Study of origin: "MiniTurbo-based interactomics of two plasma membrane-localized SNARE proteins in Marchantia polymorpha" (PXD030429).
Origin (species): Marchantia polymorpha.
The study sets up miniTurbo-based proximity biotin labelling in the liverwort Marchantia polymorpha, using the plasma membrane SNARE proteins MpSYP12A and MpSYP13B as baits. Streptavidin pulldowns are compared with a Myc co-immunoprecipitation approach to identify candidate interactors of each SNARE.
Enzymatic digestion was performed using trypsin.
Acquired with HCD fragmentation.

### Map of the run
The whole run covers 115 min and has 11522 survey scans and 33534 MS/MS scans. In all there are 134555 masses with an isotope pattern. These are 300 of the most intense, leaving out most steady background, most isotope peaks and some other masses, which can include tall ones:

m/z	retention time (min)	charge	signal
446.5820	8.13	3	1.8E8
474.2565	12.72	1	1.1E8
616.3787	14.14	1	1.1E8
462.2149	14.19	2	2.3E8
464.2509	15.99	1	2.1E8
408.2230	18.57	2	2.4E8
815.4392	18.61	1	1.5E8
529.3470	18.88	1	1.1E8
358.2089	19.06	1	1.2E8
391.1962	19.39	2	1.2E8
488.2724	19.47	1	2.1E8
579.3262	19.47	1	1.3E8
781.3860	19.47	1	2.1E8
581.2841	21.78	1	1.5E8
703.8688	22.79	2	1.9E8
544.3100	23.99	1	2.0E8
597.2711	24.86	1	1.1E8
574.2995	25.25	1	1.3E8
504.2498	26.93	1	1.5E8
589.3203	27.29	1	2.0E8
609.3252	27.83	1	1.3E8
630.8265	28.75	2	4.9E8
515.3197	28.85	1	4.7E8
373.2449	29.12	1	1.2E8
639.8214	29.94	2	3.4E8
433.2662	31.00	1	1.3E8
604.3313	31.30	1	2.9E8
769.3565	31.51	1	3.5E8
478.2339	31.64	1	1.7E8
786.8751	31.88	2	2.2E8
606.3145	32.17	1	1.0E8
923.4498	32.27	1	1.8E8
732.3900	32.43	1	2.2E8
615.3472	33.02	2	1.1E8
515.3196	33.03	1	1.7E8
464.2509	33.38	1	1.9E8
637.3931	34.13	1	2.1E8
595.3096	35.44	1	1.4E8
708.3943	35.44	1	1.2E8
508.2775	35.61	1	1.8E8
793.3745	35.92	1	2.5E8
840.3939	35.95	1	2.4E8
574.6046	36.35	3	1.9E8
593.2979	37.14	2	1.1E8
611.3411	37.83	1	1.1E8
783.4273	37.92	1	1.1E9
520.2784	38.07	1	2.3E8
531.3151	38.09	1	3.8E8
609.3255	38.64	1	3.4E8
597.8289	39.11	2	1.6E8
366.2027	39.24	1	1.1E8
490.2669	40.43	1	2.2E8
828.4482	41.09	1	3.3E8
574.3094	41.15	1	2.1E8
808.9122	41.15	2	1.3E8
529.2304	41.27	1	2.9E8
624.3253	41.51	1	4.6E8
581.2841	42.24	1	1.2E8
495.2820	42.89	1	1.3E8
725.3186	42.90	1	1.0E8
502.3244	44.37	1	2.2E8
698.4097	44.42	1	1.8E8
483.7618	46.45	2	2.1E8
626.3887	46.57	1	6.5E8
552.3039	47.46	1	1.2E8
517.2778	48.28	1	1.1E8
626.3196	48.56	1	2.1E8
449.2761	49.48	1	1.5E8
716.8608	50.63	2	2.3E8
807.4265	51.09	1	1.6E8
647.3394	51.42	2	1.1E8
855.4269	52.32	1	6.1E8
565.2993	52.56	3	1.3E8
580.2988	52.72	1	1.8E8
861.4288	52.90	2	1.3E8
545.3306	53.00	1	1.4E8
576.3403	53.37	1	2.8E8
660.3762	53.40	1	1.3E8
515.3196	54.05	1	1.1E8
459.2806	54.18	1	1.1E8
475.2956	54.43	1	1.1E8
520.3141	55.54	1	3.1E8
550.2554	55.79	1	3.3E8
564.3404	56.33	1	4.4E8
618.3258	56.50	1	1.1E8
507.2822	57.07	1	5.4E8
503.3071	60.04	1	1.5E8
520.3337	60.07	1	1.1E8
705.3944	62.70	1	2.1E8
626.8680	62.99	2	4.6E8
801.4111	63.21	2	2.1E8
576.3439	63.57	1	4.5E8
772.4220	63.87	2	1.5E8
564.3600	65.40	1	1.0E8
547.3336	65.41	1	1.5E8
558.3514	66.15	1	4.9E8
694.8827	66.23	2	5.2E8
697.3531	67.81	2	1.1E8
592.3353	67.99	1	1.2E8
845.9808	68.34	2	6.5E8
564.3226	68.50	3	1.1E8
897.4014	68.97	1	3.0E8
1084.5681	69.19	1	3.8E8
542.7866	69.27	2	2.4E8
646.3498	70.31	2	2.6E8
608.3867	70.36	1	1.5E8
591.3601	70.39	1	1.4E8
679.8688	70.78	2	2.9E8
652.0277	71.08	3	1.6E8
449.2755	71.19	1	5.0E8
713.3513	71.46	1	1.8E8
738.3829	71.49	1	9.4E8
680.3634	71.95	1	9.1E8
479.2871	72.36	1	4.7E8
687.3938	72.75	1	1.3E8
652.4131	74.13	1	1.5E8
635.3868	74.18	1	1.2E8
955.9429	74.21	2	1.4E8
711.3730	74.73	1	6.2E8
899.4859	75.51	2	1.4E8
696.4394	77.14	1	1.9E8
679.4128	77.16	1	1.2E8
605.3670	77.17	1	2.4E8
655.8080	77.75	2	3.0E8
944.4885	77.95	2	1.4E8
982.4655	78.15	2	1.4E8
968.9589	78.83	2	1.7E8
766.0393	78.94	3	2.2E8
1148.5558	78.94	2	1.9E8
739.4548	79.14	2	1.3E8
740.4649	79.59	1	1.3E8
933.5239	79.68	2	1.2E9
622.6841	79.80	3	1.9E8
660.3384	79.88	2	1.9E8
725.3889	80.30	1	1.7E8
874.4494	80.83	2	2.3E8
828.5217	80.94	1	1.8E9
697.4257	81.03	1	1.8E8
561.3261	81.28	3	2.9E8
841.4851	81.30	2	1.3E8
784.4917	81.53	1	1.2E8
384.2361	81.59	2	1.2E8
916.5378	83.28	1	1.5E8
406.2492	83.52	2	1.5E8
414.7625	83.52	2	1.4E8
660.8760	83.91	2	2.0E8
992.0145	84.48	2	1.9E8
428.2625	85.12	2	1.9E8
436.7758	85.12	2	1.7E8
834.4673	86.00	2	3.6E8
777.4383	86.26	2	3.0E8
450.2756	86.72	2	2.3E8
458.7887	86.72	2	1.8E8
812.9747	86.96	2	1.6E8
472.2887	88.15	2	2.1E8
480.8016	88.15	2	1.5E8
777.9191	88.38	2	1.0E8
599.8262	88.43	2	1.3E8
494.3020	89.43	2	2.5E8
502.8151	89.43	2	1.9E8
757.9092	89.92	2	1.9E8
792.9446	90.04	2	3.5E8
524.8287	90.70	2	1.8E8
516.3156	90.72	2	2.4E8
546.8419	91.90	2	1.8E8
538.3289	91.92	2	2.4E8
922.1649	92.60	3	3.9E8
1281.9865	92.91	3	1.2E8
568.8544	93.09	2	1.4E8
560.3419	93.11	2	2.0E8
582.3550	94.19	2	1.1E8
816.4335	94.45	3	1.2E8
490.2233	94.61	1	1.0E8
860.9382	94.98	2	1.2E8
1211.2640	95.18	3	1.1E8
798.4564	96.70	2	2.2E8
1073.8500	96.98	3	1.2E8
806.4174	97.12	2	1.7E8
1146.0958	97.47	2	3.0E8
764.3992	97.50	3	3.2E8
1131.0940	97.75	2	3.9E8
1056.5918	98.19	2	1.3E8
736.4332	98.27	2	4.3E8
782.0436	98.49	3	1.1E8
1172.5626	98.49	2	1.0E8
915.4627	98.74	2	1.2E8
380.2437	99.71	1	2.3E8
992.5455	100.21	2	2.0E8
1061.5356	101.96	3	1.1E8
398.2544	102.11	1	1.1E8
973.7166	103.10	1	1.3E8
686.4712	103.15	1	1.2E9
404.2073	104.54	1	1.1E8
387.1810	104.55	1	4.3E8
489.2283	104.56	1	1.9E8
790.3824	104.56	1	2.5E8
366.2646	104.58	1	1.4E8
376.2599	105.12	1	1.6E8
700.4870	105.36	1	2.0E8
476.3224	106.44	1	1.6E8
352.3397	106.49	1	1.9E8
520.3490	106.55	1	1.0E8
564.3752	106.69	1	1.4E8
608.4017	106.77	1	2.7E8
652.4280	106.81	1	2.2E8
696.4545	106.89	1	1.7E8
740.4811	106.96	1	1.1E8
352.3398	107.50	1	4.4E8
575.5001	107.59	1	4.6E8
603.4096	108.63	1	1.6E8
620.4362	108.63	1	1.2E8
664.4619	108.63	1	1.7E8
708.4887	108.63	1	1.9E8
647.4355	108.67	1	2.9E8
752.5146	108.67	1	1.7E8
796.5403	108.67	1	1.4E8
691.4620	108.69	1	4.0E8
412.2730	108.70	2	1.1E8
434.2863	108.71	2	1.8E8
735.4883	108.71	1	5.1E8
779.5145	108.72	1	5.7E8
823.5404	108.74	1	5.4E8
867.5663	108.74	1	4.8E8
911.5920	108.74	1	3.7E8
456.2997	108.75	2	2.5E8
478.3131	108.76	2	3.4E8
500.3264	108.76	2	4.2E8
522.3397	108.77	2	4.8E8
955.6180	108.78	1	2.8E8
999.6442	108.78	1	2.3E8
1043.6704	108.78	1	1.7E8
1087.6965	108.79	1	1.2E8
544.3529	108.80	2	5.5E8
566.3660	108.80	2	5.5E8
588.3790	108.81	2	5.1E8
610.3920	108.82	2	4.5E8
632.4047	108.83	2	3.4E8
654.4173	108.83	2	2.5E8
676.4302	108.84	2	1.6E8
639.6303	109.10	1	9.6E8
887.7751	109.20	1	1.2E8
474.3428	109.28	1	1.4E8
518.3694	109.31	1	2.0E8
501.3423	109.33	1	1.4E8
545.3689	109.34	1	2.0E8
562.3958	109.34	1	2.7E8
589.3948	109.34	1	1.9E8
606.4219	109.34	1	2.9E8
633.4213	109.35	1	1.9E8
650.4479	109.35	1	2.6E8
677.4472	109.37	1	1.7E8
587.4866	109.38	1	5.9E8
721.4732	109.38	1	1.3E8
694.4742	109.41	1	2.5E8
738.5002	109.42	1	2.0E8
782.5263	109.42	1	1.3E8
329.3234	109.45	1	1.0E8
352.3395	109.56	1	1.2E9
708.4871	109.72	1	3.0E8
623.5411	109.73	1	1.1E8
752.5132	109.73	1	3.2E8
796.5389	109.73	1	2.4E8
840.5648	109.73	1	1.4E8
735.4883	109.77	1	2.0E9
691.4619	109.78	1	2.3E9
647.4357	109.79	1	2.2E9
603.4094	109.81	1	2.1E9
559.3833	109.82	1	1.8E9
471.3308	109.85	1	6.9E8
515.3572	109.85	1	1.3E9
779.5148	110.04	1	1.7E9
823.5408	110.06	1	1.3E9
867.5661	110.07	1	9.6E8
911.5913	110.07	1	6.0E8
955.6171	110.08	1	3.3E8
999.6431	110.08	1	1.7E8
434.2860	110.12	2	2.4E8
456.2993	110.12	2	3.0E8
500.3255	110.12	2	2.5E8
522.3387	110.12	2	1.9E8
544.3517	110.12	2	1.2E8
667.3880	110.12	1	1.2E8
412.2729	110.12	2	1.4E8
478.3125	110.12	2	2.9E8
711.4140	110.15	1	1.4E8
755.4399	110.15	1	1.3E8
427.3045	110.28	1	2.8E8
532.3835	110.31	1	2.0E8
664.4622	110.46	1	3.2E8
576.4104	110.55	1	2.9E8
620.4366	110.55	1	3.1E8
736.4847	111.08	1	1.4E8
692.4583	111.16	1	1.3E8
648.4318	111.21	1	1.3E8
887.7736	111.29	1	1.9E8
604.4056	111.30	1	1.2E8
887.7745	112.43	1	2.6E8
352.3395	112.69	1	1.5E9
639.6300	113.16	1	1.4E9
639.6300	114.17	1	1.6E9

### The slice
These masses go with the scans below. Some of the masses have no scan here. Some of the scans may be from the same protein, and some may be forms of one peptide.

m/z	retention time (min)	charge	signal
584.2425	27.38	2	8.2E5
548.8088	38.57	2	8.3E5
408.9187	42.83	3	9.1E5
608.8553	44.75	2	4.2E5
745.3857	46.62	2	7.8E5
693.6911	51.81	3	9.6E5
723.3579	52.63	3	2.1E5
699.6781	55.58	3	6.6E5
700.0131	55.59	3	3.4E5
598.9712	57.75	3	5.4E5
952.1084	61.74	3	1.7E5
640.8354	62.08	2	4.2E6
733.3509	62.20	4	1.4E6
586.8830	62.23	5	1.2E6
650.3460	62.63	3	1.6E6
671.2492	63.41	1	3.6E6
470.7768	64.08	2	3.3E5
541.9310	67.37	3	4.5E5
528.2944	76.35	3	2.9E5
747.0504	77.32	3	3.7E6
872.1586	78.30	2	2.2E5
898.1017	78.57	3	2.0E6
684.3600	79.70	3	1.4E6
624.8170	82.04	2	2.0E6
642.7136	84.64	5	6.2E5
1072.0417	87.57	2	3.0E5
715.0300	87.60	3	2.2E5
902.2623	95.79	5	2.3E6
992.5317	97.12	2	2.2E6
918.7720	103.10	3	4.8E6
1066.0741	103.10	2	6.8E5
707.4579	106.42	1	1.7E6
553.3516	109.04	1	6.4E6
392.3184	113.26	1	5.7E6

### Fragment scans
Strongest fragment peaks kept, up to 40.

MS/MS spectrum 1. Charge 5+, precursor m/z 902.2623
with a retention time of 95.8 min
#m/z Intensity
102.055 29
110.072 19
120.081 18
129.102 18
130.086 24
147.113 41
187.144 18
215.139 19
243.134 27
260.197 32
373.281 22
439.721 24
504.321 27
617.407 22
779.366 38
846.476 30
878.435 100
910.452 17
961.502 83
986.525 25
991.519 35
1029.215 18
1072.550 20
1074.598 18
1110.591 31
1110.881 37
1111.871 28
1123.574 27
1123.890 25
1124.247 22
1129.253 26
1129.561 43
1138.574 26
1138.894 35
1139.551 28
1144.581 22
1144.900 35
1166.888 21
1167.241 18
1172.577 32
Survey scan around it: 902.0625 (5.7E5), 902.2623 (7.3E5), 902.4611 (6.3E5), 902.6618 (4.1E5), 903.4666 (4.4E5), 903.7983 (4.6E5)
Match: VHPKDHYNHC[Carbamidomethyl]LLTVQGYKPKEFAAQIN[Deamidated]LNVNNM[Oxidation]WGILK
Reliability: very low, 20%
Other possibilities: VHPKDHYN[Deamidated]HC[Carbamidomethyl]LLTVQGYKPKEFAAQINLNVNNM[Oxidation]WGILK (very low, 15%); VHPKDHYNHC[Carbamidomethyl]LLTVQGYKPKEFAAQINLN[Deamidated]VNNM[Oxidation]WGILK (very low, 10%)
Protein: Eukaryotic translation initiation factor 3 subunit D (AXG93_4794s1230, A0A176VGQ9), if the peptide is right
Ions assigned, taking the likeliest candidate: y1 = 147.113 | y2 = 260.197 | imm E = 102.055 | y1-NH3 = 130.086 | y3 = 373.281 | b19^2 = 1144.581 | imm H = 110.072 | y1-H2O = 129.102 | y3^2 = 187.144 | imm F = 120.081

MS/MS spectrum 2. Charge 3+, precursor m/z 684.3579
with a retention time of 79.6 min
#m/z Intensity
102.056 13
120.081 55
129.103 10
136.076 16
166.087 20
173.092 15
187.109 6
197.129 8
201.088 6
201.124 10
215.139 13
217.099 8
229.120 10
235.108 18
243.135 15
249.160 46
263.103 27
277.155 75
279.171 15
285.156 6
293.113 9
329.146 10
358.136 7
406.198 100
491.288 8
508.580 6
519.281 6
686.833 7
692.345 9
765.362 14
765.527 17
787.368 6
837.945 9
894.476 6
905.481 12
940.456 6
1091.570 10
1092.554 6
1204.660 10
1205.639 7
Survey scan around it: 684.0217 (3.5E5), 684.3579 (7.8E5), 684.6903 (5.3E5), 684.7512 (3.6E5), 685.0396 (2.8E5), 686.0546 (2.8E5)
Match: FDIDANGILSVTAQDKGTGK selected as M+1
Reliability: medium, 80%
Protein: Uncharacterized protein (AXG93_1409s1230, A0A176WKT2), if the peptide is right
Ions assigned: imm F = 120.081 | b2 = 263.103 | a2 = 235.108 | y4-NH3^2 = 173.092 | y9 = 905.481 | y11 = 1091.570 | y12 = 1204.660 | y1-H2O = 129.103 | y17^2 = 837.945 | internal-DANG = 358.136 | y2-NH3 = 187.109 | y18^2 = 894.476 | internal-NGI = 285.156

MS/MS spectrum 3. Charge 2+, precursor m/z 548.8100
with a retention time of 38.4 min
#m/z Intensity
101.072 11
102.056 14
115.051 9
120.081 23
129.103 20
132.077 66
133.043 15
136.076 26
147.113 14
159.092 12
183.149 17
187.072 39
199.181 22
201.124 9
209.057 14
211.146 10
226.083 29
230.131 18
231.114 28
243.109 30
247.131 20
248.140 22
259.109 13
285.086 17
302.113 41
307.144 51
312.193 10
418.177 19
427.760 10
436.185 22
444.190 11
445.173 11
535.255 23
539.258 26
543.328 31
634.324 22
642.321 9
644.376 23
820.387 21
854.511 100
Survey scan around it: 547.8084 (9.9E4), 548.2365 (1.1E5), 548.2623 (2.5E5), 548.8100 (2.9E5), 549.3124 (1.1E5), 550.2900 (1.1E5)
Match: NQPITPITGR
Reliability: medium, 70%
Protein: Uncharacterized protein (AXG93_1356s1070, A0A176WSV8), if the peptide is right
Ions assigned: y8 = 854.511 | y5 = 543.328 | b2 = 243.109 | b2-NH3 = 226.083 | y6 = 644.376 | b6-NH3 = 634.324 | imm Q = 101.072 | internal-PIT = 312.193 | y8^2 = 427.760

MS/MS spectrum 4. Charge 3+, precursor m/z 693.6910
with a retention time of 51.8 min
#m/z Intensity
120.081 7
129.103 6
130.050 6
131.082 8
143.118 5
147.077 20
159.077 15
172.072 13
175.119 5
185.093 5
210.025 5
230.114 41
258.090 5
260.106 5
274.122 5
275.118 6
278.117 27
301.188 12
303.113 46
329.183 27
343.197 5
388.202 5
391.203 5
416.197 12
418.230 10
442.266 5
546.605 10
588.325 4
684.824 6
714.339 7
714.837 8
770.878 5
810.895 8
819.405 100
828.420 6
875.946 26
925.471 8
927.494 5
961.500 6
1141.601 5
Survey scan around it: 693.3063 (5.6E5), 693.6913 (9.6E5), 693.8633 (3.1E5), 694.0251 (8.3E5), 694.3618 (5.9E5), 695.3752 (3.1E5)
Match: SAAVLPISNGSLHEDERQR
Reliability: high, 99%
Protein: Uncharacterized protein (AXG93_1356s1070, A0A176WSV8)
Ions assigned: y14^2 = 819.405 | b3 = 230.114 | b4 = 329.183 | y15^2 = 875.946 | b2 = 159.077 | internal-NG = 172.072 | a4 = 301.188 | b16^2 = 810.895 | a2 = 131.082 | y12^2+i = 714.837 | y12^2 = 714.339 | b5 = 442.266 | y1 = 175.119 | y13^2 = 770.878 | y4 = 588.325

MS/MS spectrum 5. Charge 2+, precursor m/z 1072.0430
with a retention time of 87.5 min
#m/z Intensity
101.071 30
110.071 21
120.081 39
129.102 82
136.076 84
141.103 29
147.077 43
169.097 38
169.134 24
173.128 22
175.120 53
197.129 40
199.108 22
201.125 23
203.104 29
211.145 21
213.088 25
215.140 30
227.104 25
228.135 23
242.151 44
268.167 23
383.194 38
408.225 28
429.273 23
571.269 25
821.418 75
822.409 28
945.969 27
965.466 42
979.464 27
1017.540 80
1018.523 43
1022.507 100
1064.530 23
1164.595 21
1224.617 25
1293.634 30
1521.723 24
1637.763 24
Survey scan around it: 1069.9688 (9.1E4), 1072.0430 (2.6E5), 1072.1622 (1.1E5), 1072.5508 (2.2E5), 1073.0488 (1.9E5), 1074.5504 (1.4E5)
Match: VPGPGVDIDEFPVPSGYELR
Reliability: fairly high, 90%
Protein: LysM domain-containing protein (AXG93_857s1370, A0A176WD33)
Ions assigned: y19^2 = 1022.507 | imm Y = 136.076 | y9 = 1017.540 | y7 = 821.418 | y1 = 175.120 | y18-NH3^2 = 965.466 | b2 = 197.129 | imm F = 120.081 | b5 = 408.225 | b10 = 979.464 | a2 = 169.134 | y10 = 1164.595

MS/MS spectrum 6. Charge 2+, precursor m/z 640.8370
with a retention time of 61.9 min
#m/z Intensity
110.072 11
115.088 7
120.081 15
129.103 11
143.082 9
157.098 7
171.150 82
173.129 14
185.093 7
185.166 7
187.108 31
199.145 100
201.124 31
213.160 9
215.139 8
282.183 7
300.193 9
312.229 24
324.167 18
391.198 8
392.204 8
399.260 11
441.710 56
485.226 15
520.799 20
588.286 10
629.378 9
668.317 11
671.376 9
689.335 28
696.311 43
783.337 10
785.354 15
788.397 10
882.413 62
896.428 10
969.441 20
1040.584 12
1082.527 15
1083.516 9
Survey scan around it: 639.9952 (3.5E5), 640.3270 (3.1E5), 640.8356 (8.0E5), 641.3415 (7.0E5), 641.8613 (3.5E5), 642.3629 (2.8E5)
Match: VVIDAISNYMR
Reliability: low, 60%
Protein: WRC domain-containing protein (Mp_4g21870, A0AAF6BCF5), if the peptide is right
Ions assigned: b2 = 199.145 | a2 = 171.150 | b3 = 312.229 | y8 = 969.441 | y8^2 = 485.226 | y9 = 1082.527

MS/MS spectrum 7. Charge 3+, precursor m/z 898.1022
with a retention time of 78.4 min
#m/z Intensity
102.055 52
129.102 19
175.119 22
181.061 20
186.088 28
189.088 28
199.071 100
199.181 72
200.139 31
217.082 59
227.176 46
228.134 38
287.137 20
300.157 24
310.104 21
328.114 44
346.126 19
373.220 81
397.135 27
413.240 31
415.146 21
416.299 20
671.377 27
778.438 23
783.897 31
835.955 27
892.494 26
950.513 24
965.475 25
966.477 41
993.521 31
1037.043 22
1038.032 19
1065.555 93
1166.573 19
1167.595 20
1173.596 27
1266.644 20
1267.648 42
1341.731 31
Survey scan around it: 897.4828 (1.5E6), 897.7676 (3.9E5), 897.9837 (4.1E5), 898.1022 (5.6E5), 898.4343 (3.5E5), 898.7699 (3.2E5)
Match: ESESEGSSDIDTIGGEIEIEKIPTR selected as M+1
Reliability: fairly high, 90%
Protein: Uncharacterized protein (AXG93_1356s1070, A0A176WSV8)
Ions assigned: b2-H2O = 199.071 | y20^2 = 1065.555 | y3 = 373.220 | b2 = 217.082 | a1 = 102.055 | b3-H2O = 328.114 | internal-IGG = 228.134 | y18^2 = 993.521 | y12 = 1341.731 | a2 = 189.088 | y12^2 = 671.377 | y22^2 = 1173.596 | y15^2 = 835.955 | y16^2 = 892.494 | internal-GEI = 300.157 | y14^2 = 778.438 | y1 = 175.119 | y19^2 = 1037.043 | b4-H2O = 415.146 | b3 = 346.126

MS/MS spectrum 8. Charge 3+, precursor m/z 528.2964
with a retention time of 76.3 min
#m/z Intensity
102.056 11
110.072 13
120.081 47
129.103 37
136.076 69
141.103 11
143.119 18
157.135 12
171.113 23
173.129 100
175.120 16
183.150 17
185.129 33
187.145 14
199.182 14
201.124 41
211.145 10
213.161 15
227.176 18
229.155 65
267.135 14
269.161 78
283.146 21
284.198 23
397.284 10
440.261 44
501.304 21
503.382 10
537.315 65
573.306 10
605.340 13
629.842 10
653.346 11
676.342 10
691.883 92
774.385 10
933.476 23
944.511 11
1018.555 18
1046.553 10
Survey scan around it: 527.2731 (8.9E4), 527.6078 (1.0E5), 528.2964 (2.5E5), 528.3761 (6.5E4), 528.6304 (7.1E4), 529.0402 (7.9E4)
Match: SLGSFRLDGIPPAPR
Reliability: fairly high, 90%
Protein: Uncharacterized protein (AXG93_1409s1230, A0A176WKT2)
Ions assigned: a2 = 173.129 | y13^2 = 691.883 | y5^2 = 269.161 | y5 = 537.315 | imm F = 120.081 | y4 = 440.261 | b2 = 201.124 | internal-LG = 171.113 | b9 = 933.476 | internal-LG-CO = 143.119 | internal-IP-CO = 183.150 | y1 = 175.120 | internal-IP = 211.145 | b10 = 1046.553

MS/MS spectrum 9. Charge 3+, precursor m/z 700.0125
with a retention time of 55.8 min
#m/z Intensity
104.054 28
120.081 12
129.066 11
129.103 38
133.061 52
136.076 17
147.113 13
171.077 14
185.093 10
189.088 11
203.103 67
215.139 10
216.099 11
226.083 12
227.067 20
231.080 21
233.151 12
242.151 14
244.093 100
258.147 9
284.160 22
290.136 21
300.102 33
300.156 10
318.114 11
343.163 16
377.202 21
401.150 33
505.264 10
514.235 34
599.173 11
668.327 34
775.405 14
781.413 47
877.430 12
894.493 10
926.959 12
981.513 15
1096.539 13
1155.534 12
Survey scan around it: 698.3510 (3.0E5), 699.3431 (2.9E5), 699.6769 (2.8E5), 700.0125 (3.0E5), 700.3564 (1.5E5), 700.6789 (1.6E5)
Match: DQVDTKNQADSIIYQTEK selected as M+2
Reliability: high, 99%
Protein: Uncharacterized protein (AXG93_1409s1230, A0A176WKT2)
Ions assigned: b2 = 244.093 | y6 = 781.413 | y1-H2O = 129.103 | y5 = 668.327 | y3 = 377.202 | b2-NH3 = 227.067 | imm Y = 136.076 | b3 = 343.163 | y8 = 981.513 | y9 = 1096.539 | y1 = 147.113 | b2-H2O = 226.083 | y15^2 = 877.430 | y16^2 = 926.959 | a2 = 216.099 | y7 = 894.493 | y4 = 505.264 | y2-H2O = 258.147

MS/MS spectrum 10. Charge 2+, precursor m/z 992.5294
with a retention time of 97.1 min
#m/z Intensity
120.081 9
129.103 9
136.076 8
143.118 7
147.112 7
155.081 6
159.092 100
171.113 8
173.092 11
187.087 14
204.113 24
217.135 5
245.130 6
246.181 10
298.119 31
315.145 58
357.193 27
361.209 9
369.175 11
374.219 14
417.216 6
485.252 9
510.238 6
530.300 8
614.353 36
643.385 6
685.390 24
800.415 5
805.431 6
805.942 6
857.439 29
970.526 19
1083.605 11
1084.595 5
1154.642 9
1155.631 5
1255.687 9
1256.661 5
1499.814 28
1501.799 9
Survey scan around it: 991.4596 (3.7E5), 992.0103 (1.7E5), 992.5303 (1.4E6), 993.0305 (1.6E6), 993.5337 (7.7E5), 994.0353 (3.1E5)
Match: GLWQPFTALLGDAPGVDVK
Reliability: high, 99%
Protein: ATP synthase subunit gamma, mitochondrial (Mp_7g05150, A0AAF6BWB4)
Ions assigned: imm W = 159.092 | internal-WQ = 315.145 | y6 = 614.353 | y9 = 857.439 | y15 = 1499.814 | b3 = 357.193 | y7 = 685.390 | y10 = 970.526 | internal-PGVD = 369.175 | internal-TA = 173.092 | y11 = 1083.605 | y2 = 246.181 | y12 = 1154.642 | imm F = 120.081 | b4 = 485.252 | y3 = 361.209 | y13 = 1255.687 | y1-H2O = 129.103 | internal-PFTAL = 530.300 | b2 = 171.113 | y1 = 147.112 | a2 = 143.118 | internal-PFTALL = 643.385 | internal-PFTA = 417.216 | internal-PG = 155.081 | y16-H2O^2 = 805.431 | internal-PF = 245.130 | y8 = 800.415 | internal-PF-CO = 217.135

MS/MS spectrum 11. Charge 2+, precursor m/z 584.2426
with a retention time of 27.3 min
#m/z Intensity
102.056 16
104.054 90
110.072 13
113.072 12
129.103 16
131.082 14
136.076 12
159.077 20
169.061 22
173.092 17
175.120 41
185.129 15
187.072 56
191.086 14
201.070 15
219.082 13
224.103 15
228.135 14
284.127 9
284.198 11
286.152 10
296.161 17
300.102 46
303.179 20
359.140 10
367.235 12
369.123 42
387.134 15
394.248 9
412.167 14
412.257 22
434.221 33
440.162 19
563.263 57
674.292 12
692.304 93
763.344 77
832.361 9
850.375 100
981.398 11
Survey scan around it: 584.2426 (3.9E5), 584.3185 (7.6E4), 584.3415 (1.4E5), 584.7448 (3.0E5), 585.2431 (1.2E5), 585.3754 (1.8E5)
Match: EGMSAEEMQR
Reliability: high, 99%
Protein: Uncharacterized protein (AXG93_1356s1070, A0A176WSV8)
Ions assigned: y7 = 850.375 | y5 = 692.304 | imm M = 104.054 | y6 = 763.344 | y4 = 563.263 | b2 = 187.072 | b3-H2O = 300.102 | y1 = 175.120 | y3 = 434.221 | b2-H2O = 169.061 | a2 = 159.077 | y2 = 303.179 | a1 = 102.056 | internal-MS-H2O = 201.070 | b4-H2O = 387.134 | internal-MS-CO = 191.086 | internal-MS = 219.082 | y5-H2O = 674.292 | y2-NH3 = 286.152 | y7-H2O = 832.361

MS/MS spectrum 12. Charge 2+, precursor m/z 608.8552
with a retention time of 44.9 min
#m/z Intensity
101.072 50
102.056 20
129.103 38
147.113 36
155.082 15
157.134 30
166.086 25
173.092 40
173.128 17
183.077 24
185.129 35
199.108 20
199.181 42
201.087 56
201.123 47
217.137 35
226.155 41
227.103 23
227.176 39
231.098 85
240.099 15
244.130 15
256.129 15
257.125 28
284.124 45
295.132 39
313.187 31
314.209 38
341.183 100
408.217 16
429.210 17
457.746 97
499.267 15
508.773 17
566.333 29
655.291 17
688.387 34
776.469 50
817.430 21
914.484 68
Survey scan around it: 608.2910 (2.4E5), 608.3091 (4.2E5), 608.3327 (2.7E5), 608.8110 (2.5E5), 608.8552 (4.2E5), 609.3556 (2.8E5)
Match: IAQQPLPKPPQ
Reliability: high, 99%
Protein: Uncharacterized protein (AXG93_1356s1070, A0A176WSV8)
Ions assigned: y3 = 341.183 | y7 = 776.469 | imm Q = 101.072 | b2 = 185.129 | b3 = 313.187 | a2 = 157.134 | y5 = 566.333 | y2-NH3 = 227.103 | y2 = 244.130

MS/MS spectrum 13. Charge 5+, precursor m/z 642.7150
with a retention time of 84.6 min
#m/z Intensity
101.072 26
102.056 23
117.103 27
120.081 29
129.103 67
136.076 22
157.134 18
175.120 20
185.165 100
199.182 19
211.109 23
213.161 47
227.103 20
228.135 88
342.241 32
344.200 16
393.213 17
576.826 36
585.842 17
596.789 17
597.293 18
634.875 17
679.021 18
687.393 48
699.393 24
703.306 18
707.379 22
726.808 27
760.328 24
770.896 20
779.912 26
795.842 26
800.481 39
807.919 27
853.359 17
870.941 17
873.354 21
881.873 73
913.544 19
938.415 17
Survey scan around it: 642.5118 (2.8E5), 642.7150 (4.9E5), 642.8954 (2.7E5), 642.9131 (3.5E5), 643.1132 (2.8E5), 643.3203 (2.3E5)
Match: not identified

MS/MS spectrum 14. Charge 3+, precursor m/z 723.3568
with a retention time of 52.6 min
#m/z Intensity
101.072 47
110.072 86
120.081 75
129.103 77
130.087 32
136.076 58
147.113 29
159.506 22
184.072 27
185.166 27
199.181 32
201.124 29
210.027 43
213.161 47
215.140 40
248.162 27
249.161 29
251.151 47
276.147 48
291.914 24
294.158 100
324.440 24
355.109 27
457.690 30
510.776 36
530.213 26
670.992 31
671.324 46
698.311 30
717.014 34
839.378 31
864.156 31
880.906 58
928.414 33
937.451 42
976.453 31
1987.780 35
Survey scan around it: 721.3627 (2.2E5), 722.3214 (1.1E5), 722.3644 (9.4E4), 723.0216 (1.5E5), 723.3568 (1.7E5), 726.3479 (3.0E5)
Match: GVHLASNLQAEAHNYGQETK selected as M+1
Reliability: fairly high, 90%
Protein: Uncharacterized protein (AXG93_1356s1070, A0A176WSV8)
Ions assigned: b3 = 294.158 | imm H = 110.072 | a2 = 129.103 | y16^2 = 880.906 | imm Y = 136.076 | b3-H2O = 276.147 | imm Q = 101.072 | internal-HL = 251.151 | y18^3+i = 671.324 | y17^2 = 937.451 | p-H2O^3 = 717.014 | y1-NH3 = 130.087 | y7 = 839.378 | y8 = 976.453 | y18^3 = 670.992 | y1 = 147.113 | y2 = 248.162

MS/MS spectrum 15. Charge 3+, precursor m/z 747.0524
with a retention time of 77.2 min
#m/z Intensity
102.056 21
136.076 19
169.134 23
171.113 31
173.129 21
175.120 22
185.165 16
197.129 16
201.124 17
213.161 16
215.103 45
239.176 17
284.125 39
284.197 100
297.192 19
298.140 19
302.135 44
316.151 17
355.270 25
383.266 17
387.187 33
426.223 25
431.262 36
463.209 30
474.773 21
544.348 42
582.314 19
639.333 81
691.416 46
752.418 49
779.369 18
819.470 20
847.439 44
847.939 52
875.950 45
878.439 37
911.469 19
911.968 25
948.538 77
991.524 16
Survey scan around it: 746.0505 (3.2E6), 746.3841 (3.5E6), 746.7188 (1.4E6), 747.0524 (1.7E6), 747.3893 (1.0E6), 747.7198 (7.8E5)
Match: VDSLAGPGLGYEEPVLGGVGGHR selected as M+3
Reliability: high, 99%
Protein: Uncharacterized protein (AXG93_1356s1070, A0A176WSV8)
Ions assigned: y7 = 639.333 | y10 = 948.538 | y17^2+i = 847.939 | y8 = 752.418 | y18^2 = 875.950 | b2 = 215.103 | b3 = 302.135 | y17^2 = 847.439 | b3-H2O = 284.125 | internal-DSLA = 387.187 | internal-GL = 171.113 | y4 = 426.223 | y19^2+i = 911.968 | internal-PV-CO = 169.134 | y1 = 175.120 | internal-SL-CO = 173.129 | y10^2 = 474.773 | imm E = 102.056 | y6 = 582.314 | imm Y = 136.076 | y19^2 = 911.469 | internal-DSL-H2O = 298.140 | internal-DSL = 316.151 | internal-SL = 201.124 | internal-PV = 197.129 | internal-VL-CO = 185.165 | internal-VL = 213.161

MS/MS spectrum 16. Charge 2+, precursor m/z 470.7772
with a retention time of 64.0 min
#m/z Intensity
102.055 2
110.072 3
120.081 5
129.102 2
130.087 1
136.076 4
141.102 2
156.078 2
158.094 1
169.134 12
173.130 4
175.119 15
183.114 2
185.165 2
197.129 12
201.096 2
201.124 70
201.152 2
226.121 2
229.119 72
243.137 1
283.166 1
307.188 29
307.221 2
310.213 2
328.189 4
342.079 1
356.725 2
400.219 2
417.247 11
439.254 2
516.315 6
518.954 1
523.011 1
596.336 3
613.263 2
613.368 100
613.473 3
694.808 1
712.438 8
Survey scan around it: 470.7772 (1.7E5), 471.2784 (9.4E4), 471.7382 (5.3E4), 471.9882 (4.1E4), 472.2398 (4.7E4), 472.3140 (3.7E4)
Match: DLVPVIER
Reliability: high, 99%
Protein: Uncharacterized protein (AXG93_1356s1070, A0A176WSV8)
Ions assigned: y5 = 613.368 | b2 = 229.119 | a2 = 201.124 | y5^2 = 307.188 | y1 = 175.119 | internal-VP = 197.129 | internal-VP-CO = 169.134 | y3 = 417.247 | y6 = 712.438 | y4 = 516.315 | b3 = 328.189 | y5-NH3 = 596.336 | imm E = 102.055 | internal-LVP = 310.213 | internal-PVIE = 439.254 | y6^2 = 356.725 | y3-NH3 = 400.219 | y1-NH3 = 158.094

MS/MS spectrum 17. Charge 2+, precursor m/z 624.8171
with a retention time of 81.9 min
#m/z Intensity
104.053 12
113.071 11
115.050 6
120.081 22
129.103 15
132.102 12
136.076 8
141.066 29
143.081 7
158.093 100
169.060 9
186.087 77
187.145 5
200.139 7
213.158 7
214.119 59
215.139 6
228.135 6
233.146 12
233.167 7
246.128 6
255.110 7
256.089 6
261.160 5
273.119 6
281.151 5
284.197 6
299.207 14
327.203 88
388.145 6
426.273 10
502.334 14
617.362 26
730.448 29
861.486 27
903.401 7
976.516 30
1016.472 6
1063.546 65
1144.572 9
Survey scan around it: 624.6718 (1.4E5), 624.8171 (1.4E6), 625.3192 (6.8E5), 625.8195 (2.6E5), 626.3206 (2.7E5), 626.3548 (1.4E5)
Match: NASDMLDRLTL
Reliability: high, 99%
Protein: ATP synthase subunit gamma, mitochondrial (Mp_7g05150, A0AAF6BWB4)
Ions assigned: a2 = 158.093 | b2 = 186.087 | y9 = 1063.546 | y8 = 976.516 | y6 = 730.448 | y7 = 861.486 | y5 = 617.362 | y4 = 502.334 | y2 = 233.146 | y1 = 132.102 | imm M = 104.053 | b2-NH3 = 169.060 | b8 = 903.401 | b3-H2O = 255.110 | y2-H2O = 215.139 | b3 = 273.119 | b3-NH3 = 256.089 | b4 = 388.145 | b9 = 1016.472

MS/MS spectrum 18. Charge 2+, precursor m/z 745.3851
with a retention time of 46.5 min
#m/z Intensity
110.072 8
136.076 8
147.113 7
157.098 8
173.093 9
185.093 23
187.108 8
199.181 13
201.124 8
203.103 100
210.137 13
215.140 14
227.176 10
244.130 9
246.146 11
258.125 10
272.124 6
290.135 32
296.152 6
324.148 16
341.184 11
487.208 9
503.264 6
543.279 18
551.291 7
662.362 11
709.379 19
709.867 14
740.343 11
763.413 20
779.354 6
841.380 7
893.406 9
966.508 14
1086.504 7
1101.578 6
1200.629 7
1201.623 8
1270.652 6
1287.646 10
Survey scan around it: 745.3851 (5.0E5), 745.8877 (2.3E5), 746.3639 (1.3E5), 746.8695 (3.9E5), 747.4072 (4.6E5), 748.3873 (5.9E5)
Match: VSPQHLTPSPGVSPS
Reliability: high, 99%
Protein: Uncharacterized protein (AXG93_1356s1070, A0A176WSV8)
Ions assigned: y2 = 203.103 | y3 = 290.135 | y2-H2O = 185.093 | b7 = 763.413 | y6 = 543.279 | internal-LT = 215.140 | internal-SPGV = 341.184 | b6 = 662.362 | internal-GVS = 244.130 | internal-GV = 157.098 | b2 = 187.108 | b12+i = 1201.623 | imm H = 110.072 | b11^2 = 551.291 | b12 = 1200.629 | b13-NH3 = 1270.652 | y3-H2O = 272.124 | b11 = 1101.578

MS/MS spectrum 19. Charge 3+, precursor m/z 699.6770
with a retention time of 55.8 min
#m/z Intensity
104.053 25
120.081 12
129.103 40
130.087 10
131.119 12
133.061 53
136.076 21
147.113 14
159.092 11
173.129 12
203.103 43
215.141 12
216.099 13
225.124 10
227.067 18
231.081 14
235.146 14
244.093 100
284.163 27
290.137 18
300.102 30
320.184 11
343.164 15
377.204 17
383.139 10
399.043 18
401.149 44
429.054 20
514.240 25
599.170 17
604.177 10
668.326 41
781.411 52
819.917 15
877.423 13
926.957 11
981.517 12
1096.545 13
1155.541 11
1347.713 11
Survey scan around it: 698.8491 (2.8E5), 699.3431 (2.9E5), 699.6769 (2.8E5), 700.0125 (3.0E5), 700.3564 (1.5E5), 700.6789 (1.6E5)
Match: DQVDTKNQADSIIYQTEK selected as M+1
Reliability: high, 99%
Protein: Uncharacterized protein (AXG93_1409s1230, A0A176WKT2)
Ions assigned: b2 = 244.093 | y6 = 781.411 | y5 = 668.326 | y1-H2O = 129.103 | imm Y = 136.076 | b2-NH3 = 227.067 | y3 = 377.204 | y14^2 = 819.917 | b3 = 343.164 | y1 = 147.113 | y9 = 1096.545 | y15^2 = 877.423 | a2 = 216.099 | y8 = 981.517 | y16^2 = 926.957 | y1-NH3 = 130.087

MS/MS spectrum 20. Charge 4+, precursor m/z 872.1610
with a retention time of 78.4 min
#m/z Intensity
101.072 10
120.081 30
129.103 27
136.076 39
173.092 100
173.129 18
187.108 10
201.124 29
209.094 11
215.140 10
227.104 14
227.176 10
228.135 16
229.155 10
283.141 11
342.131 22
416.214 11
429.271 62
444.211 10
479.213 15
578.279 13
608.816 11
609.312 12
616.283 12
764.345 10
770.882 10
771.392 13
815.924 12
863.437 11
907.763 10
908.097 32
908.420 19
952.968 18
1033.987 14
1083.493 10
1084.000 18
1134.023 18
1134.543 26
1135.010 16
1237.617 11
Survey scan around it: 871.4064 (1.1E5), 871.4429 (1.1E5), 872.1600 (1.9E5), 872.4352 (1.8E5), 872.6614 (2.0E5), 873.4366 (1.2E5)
Match: LSYDVGEPEDITTC[Carbamidomethyl]GTLEYYDKGYDRVTPK selected as M+1
Reliability: low, 60%
Protein: Eukaryotic translation initiation factor 3 subunit D (AXG93_4794s1230, A0A176VGQ9), if the peptide is right
Ions assigned: imm Y = 136.076 | y23^3+i = 908.097 | b2 = 201.124 | y1-H2O = 129.103 | internal-PED = 342.131 | y19^2 = 1134.023 | a2 = 173.129 | y18^2+i = 1084.000 | y16^2 = 952.968 | b4 = 479.213 | b5 = 578.279 | b7 = 764.345 | y18^2 = 1083.493 | y23^3 = 907.763

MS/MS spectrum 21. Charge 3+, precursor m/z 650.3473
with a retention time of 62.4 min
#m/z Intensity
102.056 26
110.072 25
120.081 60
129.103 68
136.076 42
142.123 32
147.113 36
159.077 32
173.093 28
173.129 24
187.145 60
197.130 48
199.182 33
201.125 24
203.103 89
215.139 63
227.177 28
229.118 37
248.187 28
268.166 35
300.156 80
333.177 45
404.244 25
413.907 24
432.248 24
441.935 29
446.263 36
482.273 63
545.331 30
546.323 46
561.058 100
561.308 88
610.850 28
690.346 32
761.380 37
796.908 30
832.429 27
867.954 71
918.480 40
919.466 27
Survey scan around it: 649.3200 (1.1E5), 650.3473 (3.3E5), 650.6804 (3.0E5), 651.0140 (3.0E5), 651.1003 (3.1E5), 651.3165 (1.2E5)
Match: LTAASGPDKEASYIVIGEK
Reliability: fairly high, 90%
Protein: ATP synthase subunit gamma, mitochondrial (Mp_7g05150, A0AAF6BWB4)
Ions assigned: internal-IGE = 300.156 | y17^2 = 867.954 | y1-H2O = 129.103 | b2 = 215.139 | a2 = 187.145 | b2-H2O = 197.130 | y3 = 333.177 | imm Y = 136.076 | y18^2 = 918.480 | y4 = 446.263 | y1 = 147.113 | b3-H2O = 268.166 | y15^2 = 796.908 | y5 = 545.331 | y16^2 = 832.429 | imm E = 102.056

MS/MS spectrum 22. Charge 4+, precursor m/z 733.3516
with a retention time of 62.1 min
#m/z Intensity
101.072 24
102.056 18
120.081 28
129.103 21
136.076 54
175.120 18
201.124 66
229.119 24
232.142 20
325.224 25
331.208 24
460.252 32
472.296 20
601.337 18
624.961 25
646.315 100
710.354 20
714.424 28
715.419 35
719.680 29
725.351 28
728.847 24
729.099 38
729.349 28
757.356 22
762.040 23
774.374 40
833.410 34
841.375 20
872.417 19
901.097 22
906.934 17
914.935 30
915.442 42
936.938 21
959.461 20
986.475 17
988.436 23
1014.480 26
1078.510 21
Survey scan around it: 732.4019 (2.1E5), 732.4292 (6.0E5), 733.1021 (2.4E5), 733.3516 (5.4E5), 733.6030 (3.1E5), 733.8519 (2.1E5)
Match: DLDERPDFLYGQRHEVGQQGEEVGR selected as M+1
Reliability: high, 99%
Protein: Uncharacterized protein (AXG93_1356s1070, A0A176WSV8)
Ions assigned: y6 = 646.315 | a2 = 201.124 | imm Y = 136.076 | y16^2+i = 915.442 | y7 = 774.374 | p-NH3^4+i = 729.099 | y15^2 = 833.410 | y4 = 460.252 | y16^2 = 914.935 | imm F = 120.081 | p-NH3^4+2i = 729.349 | b17^2 = 1014.480 | p-NH3^4 = 728.847 | imm Q = 101.072 | b2 = 229.119 | y3 = 331.208 | b8 = 988.436 | b19^3 = 762.040 | y23^3 = 901.097 | y7-NH3 = 757.356 | b18^2 = 1078.510 | y9 = 959.461 | y2 = 232.142 | b7 = 841.375 | y1 = 175.120 | imm E = 102.056

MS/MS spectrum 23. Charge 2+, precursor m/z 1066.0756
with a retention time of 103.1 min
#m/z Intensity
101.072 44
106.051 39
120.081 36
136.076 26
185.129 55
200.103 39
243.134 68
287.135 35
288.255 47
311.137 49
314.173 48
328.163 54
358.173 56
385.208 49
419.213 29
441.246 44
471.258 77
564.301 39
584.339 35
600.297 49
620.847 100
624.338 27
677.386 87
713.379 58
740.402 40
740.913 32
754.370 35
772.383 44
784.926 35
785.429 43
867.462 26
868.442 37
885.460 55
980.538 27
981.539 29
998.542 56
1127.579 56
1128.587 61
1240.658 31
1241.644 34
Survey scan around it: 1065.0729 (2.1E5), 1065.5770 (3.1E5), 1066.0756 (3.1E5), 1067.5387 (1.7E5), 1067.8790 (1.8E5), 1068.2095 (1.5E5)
Match: QAQITTELIEIISGAAALEAS selected as M+2
Reliability: high, 99%
Protein: ATP synthase subunit gamma, mitochondrial (Mp_7g05150, A0AAF6BWB4)
Ions assigned: b10+i = 1128.587 | b9 = 998.542 | b10 = 1127.579 | b8 = 885.460 | b3 = 328.163 | b3-NH3 = 311.137 | internal-AALE = 385.208 | internal-ALE = 314.173 | b4 = 441.246 | b7 = 772.383 | a1 = 101.072 | y1 = 106.051 | b2 = 200.103 | b8-NH3 = 868.442 | internal-SGAA = 287.135 | b7-H2O = 754.370 | b11 = 1240.658 | y4 = 419.213 | b9-NH3 = 981.539 | b9-H2O = 980.538 | b8-H2O = 867.462

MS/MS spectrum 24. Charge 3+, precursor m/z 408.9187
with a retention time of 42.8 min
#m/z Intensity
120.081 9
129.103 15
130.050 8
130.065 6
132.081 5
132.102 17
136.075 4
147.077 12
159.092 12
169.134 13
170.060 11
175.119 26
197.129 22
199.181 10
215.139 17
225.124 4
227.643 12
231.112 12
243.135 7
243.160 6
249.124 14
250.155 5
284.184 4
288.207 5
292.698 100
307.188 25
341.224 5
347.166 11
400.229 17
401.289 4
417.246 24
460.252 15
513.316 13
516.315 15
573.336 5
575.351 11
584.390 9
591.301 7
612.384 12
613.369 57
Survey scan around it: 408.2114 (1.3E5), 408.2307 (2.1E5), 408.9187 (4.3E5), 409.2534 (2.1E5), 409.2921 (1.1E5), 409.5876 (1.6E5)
Against scan 16, this peptide measures about 284.19 Da heavier. The peaks in common include that scan's y1, y3, y4, y5 and y5^2. Shifted by that mass: that scan's b2 to 513.316 (b4 here), b3 to 612.384 (b5 here).
Match: RKDLVPVIER
Reliability: high, 99%
Protein: Uncharacterized protein (AXG93_1356s1070, A0A176WSV8)
Ions assigned: y5 = 613.369 | y1 = 175.119 | y5^2 = 307.188 | y3 = 417.246 | b3 = 400.229 | y4 = 516.315 | b4 = 513.316 | b5 = 612.384 | a5 = 584.390

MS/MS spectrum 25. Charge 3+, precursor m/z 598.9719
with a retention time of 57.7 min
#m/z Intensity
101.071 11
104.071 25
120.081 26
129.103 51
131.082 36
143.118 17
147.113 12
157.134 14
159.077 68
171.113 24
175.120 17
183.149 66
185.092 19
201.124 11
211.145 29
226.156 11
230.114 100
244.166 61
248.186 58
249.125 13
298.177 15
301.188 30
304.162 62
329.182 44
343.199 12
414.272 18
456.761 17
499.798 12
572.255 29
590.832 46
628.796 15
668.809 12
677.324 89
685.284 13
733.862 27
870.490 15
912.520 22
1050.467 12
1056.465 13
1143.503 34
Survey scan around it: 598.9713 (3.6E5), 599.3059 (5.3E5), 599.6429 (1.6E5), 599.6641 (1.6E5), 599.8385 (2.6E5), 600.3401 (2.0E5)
Relative to scan 4, the neutral mass is about 284.16 Da lighter. Recurring here: scan 4's b2, b3, b4 and y1. Moved by the same mass, divided by the ion's charge: scan 4's y4 to 304.162 (y2 here), y12^2 to 572.255 (y10^2 here), y13^2 to 628.796 (y11^2 here), y14^2 to 677.324 (y12^2 here), y15^2 to 733.862 (y13^2 here).
Match: SAAVLPISNGSLHEDER
Reliability: high, 99%
Protein: Uncharacterized protein (AXG93_1356s1070, A0A176WSV8)
Ions assigned: b3 = 230.114 | y12^2 = 677.324 | b2 = 159.077 | internal-LP-CO = 183.149 | y2 = 304.162 | b4 = 329.182 | a2 = 131.082 | y10 = 1143.503 | a4 = 301.188 | y10^2 = 572.255 | internal-LP = 211.145 | y13^2 = 733.862 | internal-AV = 171.113 | y1 = 175.120 | internal-AV-CO = 143.118 | internal-PIS = 298.177 | y11^2 = 628.796 | y5 = 685.284 | y9 = 1056.465 | y12-NH3^2 = 668.809 | internal-IS = 201.124

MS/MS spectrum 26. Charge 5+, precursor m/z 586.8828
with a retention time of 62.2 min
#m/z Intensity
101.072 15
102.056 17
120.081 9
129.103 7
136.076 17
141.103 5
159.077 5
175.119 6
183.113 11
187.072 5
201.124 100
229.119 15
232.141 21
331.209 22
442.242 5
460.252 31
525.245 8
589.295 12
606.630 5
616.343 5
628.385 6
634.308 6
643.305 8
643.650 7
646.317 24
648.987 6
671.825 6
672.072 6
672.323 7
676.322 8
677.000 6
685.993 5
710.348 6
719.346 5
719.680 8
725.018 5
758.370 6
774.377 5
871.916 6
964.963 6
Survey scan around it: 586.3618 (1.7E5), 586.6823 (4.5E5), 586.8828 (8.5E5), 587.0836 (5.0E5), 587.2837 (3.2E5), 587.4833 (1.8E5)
Match: DLDERPDFLYGQRHEVGQQGEEVGR selected as M+1
Reliability: fairly high, 90%
Protein: Uncharacterized protein (AXG93_1356s1070, A0A176WSV8)
Ions assigned: a2 = 201.124 | y4 = 460.252 | y6 = 646.317 | y3 = 331.209 | y2 = 232.141 | imm Y = 136.076 | imm E = 102.056 | imm Q = 101.072 | b2 = 229.119 | y5 = 589.295 | imm F = 120.081 | b18^3+i = 719.680 | y1 = 175.119 | b14^2 = 871.916 | y7 = 774.377 | b18^3 = 719.346 | y4-H2O = 442.242 | internal-GE-CO = 159.077 | internal-GE = 187.072

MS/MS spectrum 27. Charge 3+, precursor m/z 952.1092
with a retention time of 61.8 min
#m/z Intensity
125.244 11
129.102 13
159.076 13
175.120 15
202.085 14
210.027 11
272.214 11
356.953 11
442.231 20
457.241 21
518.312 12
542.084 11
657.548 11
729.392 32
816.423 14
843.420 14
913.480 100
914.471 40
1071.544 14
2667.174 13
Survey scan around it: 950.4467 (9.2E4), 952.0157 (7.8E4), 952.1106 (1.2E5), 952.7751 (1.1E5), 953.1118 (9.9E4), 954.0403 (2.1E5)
Match: ASSEGGYSNNLAGVNSTSSGTPSPSQELR
Reliability: low, 60%
Protein: Uncharacterized protein (AXG93_1356s1070, A0A176WSV8), if the peptide is right
Ions assigned: y8 = 913.480 | y6 = 729.392 | y8^2 = 457.241 | y1 = 175.120 | y17-H2O^2 = 843.420 | internal-SN = 202.085 | y10 = 1071.544 | y7 = 816.423 | b2 = 159.076

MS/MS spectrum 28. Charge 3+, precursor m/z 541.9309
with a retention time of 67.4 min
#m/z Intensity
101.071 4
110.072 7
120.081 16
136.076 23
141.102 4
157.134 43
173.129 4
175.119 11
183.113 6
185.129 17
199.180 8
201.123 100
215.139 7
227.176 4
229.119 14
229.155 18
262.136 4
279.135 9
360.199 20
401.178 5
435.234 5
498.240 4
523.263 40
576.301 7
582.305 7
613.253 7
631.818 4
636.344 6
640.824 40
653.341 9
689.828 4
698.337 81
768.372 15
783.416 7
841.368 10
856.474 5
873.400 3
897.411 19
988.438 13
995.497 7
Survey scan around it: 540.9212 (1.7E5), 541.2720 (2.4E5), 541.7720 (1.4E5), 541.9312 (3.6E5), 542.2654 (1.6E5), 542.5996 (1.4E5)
Match: DLDERPDFLYGQR
Reliability: high, 99%
Protein: Uncharacterized protein (AXG93_1356s1070, A0A176WSV8)
Ions assigned: a2 = 201.123 | y11^2 = 698.337 | y4 = 523.263 | y10^2 = 640.824 | imm Y = 136.076 | y3 = 360.199 | imm F = 120.081 | b2 = 229.119 | b8 = 988.438 | y1 = 175.119 | b7 = 841.368 | y6 = 783.416 | y9^2 = 576.301 | y8 = 995.497 | y5 = 636.344 | internal-DER = 401.178 | y10-H2O^2 = 631.818 | imm Q = 101.071 | y4^2 = 262.136 | y11-NH3^2 = 689.828

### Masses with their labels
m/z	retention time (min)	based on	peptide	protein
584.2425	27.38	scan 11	EGMSAEEMQR	Uncharacterized protein (A0A176WSV8)
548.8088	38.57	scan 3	NQPITPITGR (uncertain)	Uncharacterized protein (A0A176WSV8), if the peptide is right
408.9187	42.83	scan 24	RKDLVPVIER	Uncharacterized protein (A0A176WSV8)
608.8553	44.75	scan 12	IAQQPLPKPPQ	Uncharacterized protein (A0A176WSV8)
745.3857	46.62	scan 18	VSPQHLTPSPGVSPS	Uncharacterized protein (A0A176WSV8)
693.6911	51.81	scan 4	SAAVLPISNGSLHEDERQR	Uncharacterized protein (A0A176WSV8)
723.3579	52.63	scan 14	GVHLASNLQAEAHNYGQETK selected as M+1	Uncharacterized protein (A0A176WSV8)
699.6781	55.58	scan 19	DQVDTKNQADSIIYQTEK selected as M+1	Uncharacterized protein (A0A176WKT2)
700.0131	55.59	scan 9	DQVDTKNQADSIIYQTEK selected as M+2	Uncharacterized protein (A0A176WKT2)
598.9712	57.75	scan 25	SAAVLPISNGSLHEDER	Uncharacterized protein (A0A176WSV8)
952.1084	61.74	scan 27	ASSEGGYSNNLAGVNSTSSGTPSPSQELR (uncertain)	Uncharacterized protein (A0A176WSV8), if the peptide is right
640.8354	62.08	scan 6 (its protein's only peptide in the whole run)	VVIDAISNYMR (uncertain)	WRC domain-containing protein (A0AAF6BCF5), if the peptide is right (rests on one peptide)
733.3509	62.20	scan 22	DLDERPDFLYGQRHEVGQQGEEVGR selected as M+1	Uncharacterized protein (A0A176WSV8)
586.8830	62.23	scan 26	DLDERPDFLYGQRHEVGQQGEEVGR selected as M+1	Uncharacterized protein (A0A176WSV8)
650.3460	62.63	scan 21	LTAASGPDKEASYIVIGEK	ATP synthase subunit gamma, mitochondrial (A0AAF6BWB4)
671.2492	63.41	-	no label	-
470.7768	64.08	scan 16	DLVPVIER	Uncharacterized protein (A0A176WSV8)
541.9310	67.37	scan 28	DLDERPDFLYGQR	Uncharacterized protein (A0A176WSV8)
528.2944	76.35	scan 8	SLGSFRLDGIPPAPR	Uncharacterized protein (A0A176WKT2)
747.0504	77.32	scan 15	VDSLAGPGLGYEEPVLGGVGGHR selected as M+3	Uncharacterized protein (A0A176WSV8)
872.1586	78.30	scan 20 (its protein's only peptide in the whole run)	LSYDVGEPEDITTC[Carbamidomethyl]GTLEYYDKGYDRVTPK selected as M+1 (uncertain)	Eukaryotic translation initiation factor 3 subunit D (A0A176VGQ9), if the peptide is right (rests on one peptide)
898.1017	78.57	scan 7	ESESEGSSDIDTIGGEIEIEKIPTR selected as M+1	Uncharacterized protein (A0A176WSV8)
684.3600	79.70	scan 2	FDIDANGILSVTAQDKGTGK selected as M+1 (uncertain)	Uncharacterized protein (A0A176WKT2), if the peptide is right
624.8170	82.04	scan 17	NASDMLDRLTL	ATP synthase subunit gamma, mitochondrial (A0AAF6BWB4)
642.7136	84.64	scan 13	no label	-
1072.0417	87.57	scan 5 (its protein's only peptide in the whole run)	VPGPGVDIDEFPVPSGYELR	LysM domain-containing protein (A0A176WD33) (rests on one peptide)
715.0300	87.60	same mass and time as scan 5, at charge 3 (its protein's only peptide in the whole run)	VPGPGVDIDEFPVPSGYELR	LysM domain-containing protein (A0A176WD33) (rests on one peptide)
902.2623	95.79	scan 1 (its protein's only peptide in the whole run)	VHPKDHYNHC[Carbamidomethyl]LLTVQGYKPKEFAAQIN[Deamidated]LNVNNM[Oxidation]WGILK (only a guess)	Eukaryotic translation initiation factor 3 subunit D (A0A176VGQ9), if the peptide is right (rests on one peptide)
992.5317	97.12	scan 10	GLWQPFTALLGDAPGVDVK	ATP synthase subunit gamma, mitochondrial (A0AAF6BWB4)
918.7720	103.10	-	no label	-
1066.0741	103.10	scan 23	QAQITTELIEIISGAAALEAS selected as M+2	ATP synthase subunit gamma, mitochondrial (A0AAF6BWB4)
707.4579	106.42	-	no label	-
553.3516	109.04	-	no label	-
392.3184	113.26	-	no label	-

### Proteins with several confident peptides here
- Scans 4, 7, 11, 12, 14, 15, 16, 18, 22, 24, 25, 26 and 28: 12 peptides of Uncharacterized protein (AXG93_1356s1070, A0A176WSV8). These scans cover residues 217-235, 451-465, 683-693, 826-848, 869-878, 912-936, 942-951, 1126-1145 and 1216-1240 of its 1288 residues. Scans 3 and 27 may belong here too.
- Scans 8, 9 and 19: 2 peptides of Uncharacterized protein (AXG93_1409s1230, A0A176WKT2). These scans cover residues 523-537 and 601-618 of its 711 residues. Scan 2 may belong here too.
- Scans 10, 17, 21 and 23: 4 peptides of ATP synthase subunit gamma, mitochondrial (Mp_7g05150, A0AAF6BWB4). These scans cover residues 92-110, 141-159, 295-305 and 312-332 of its 332 residues.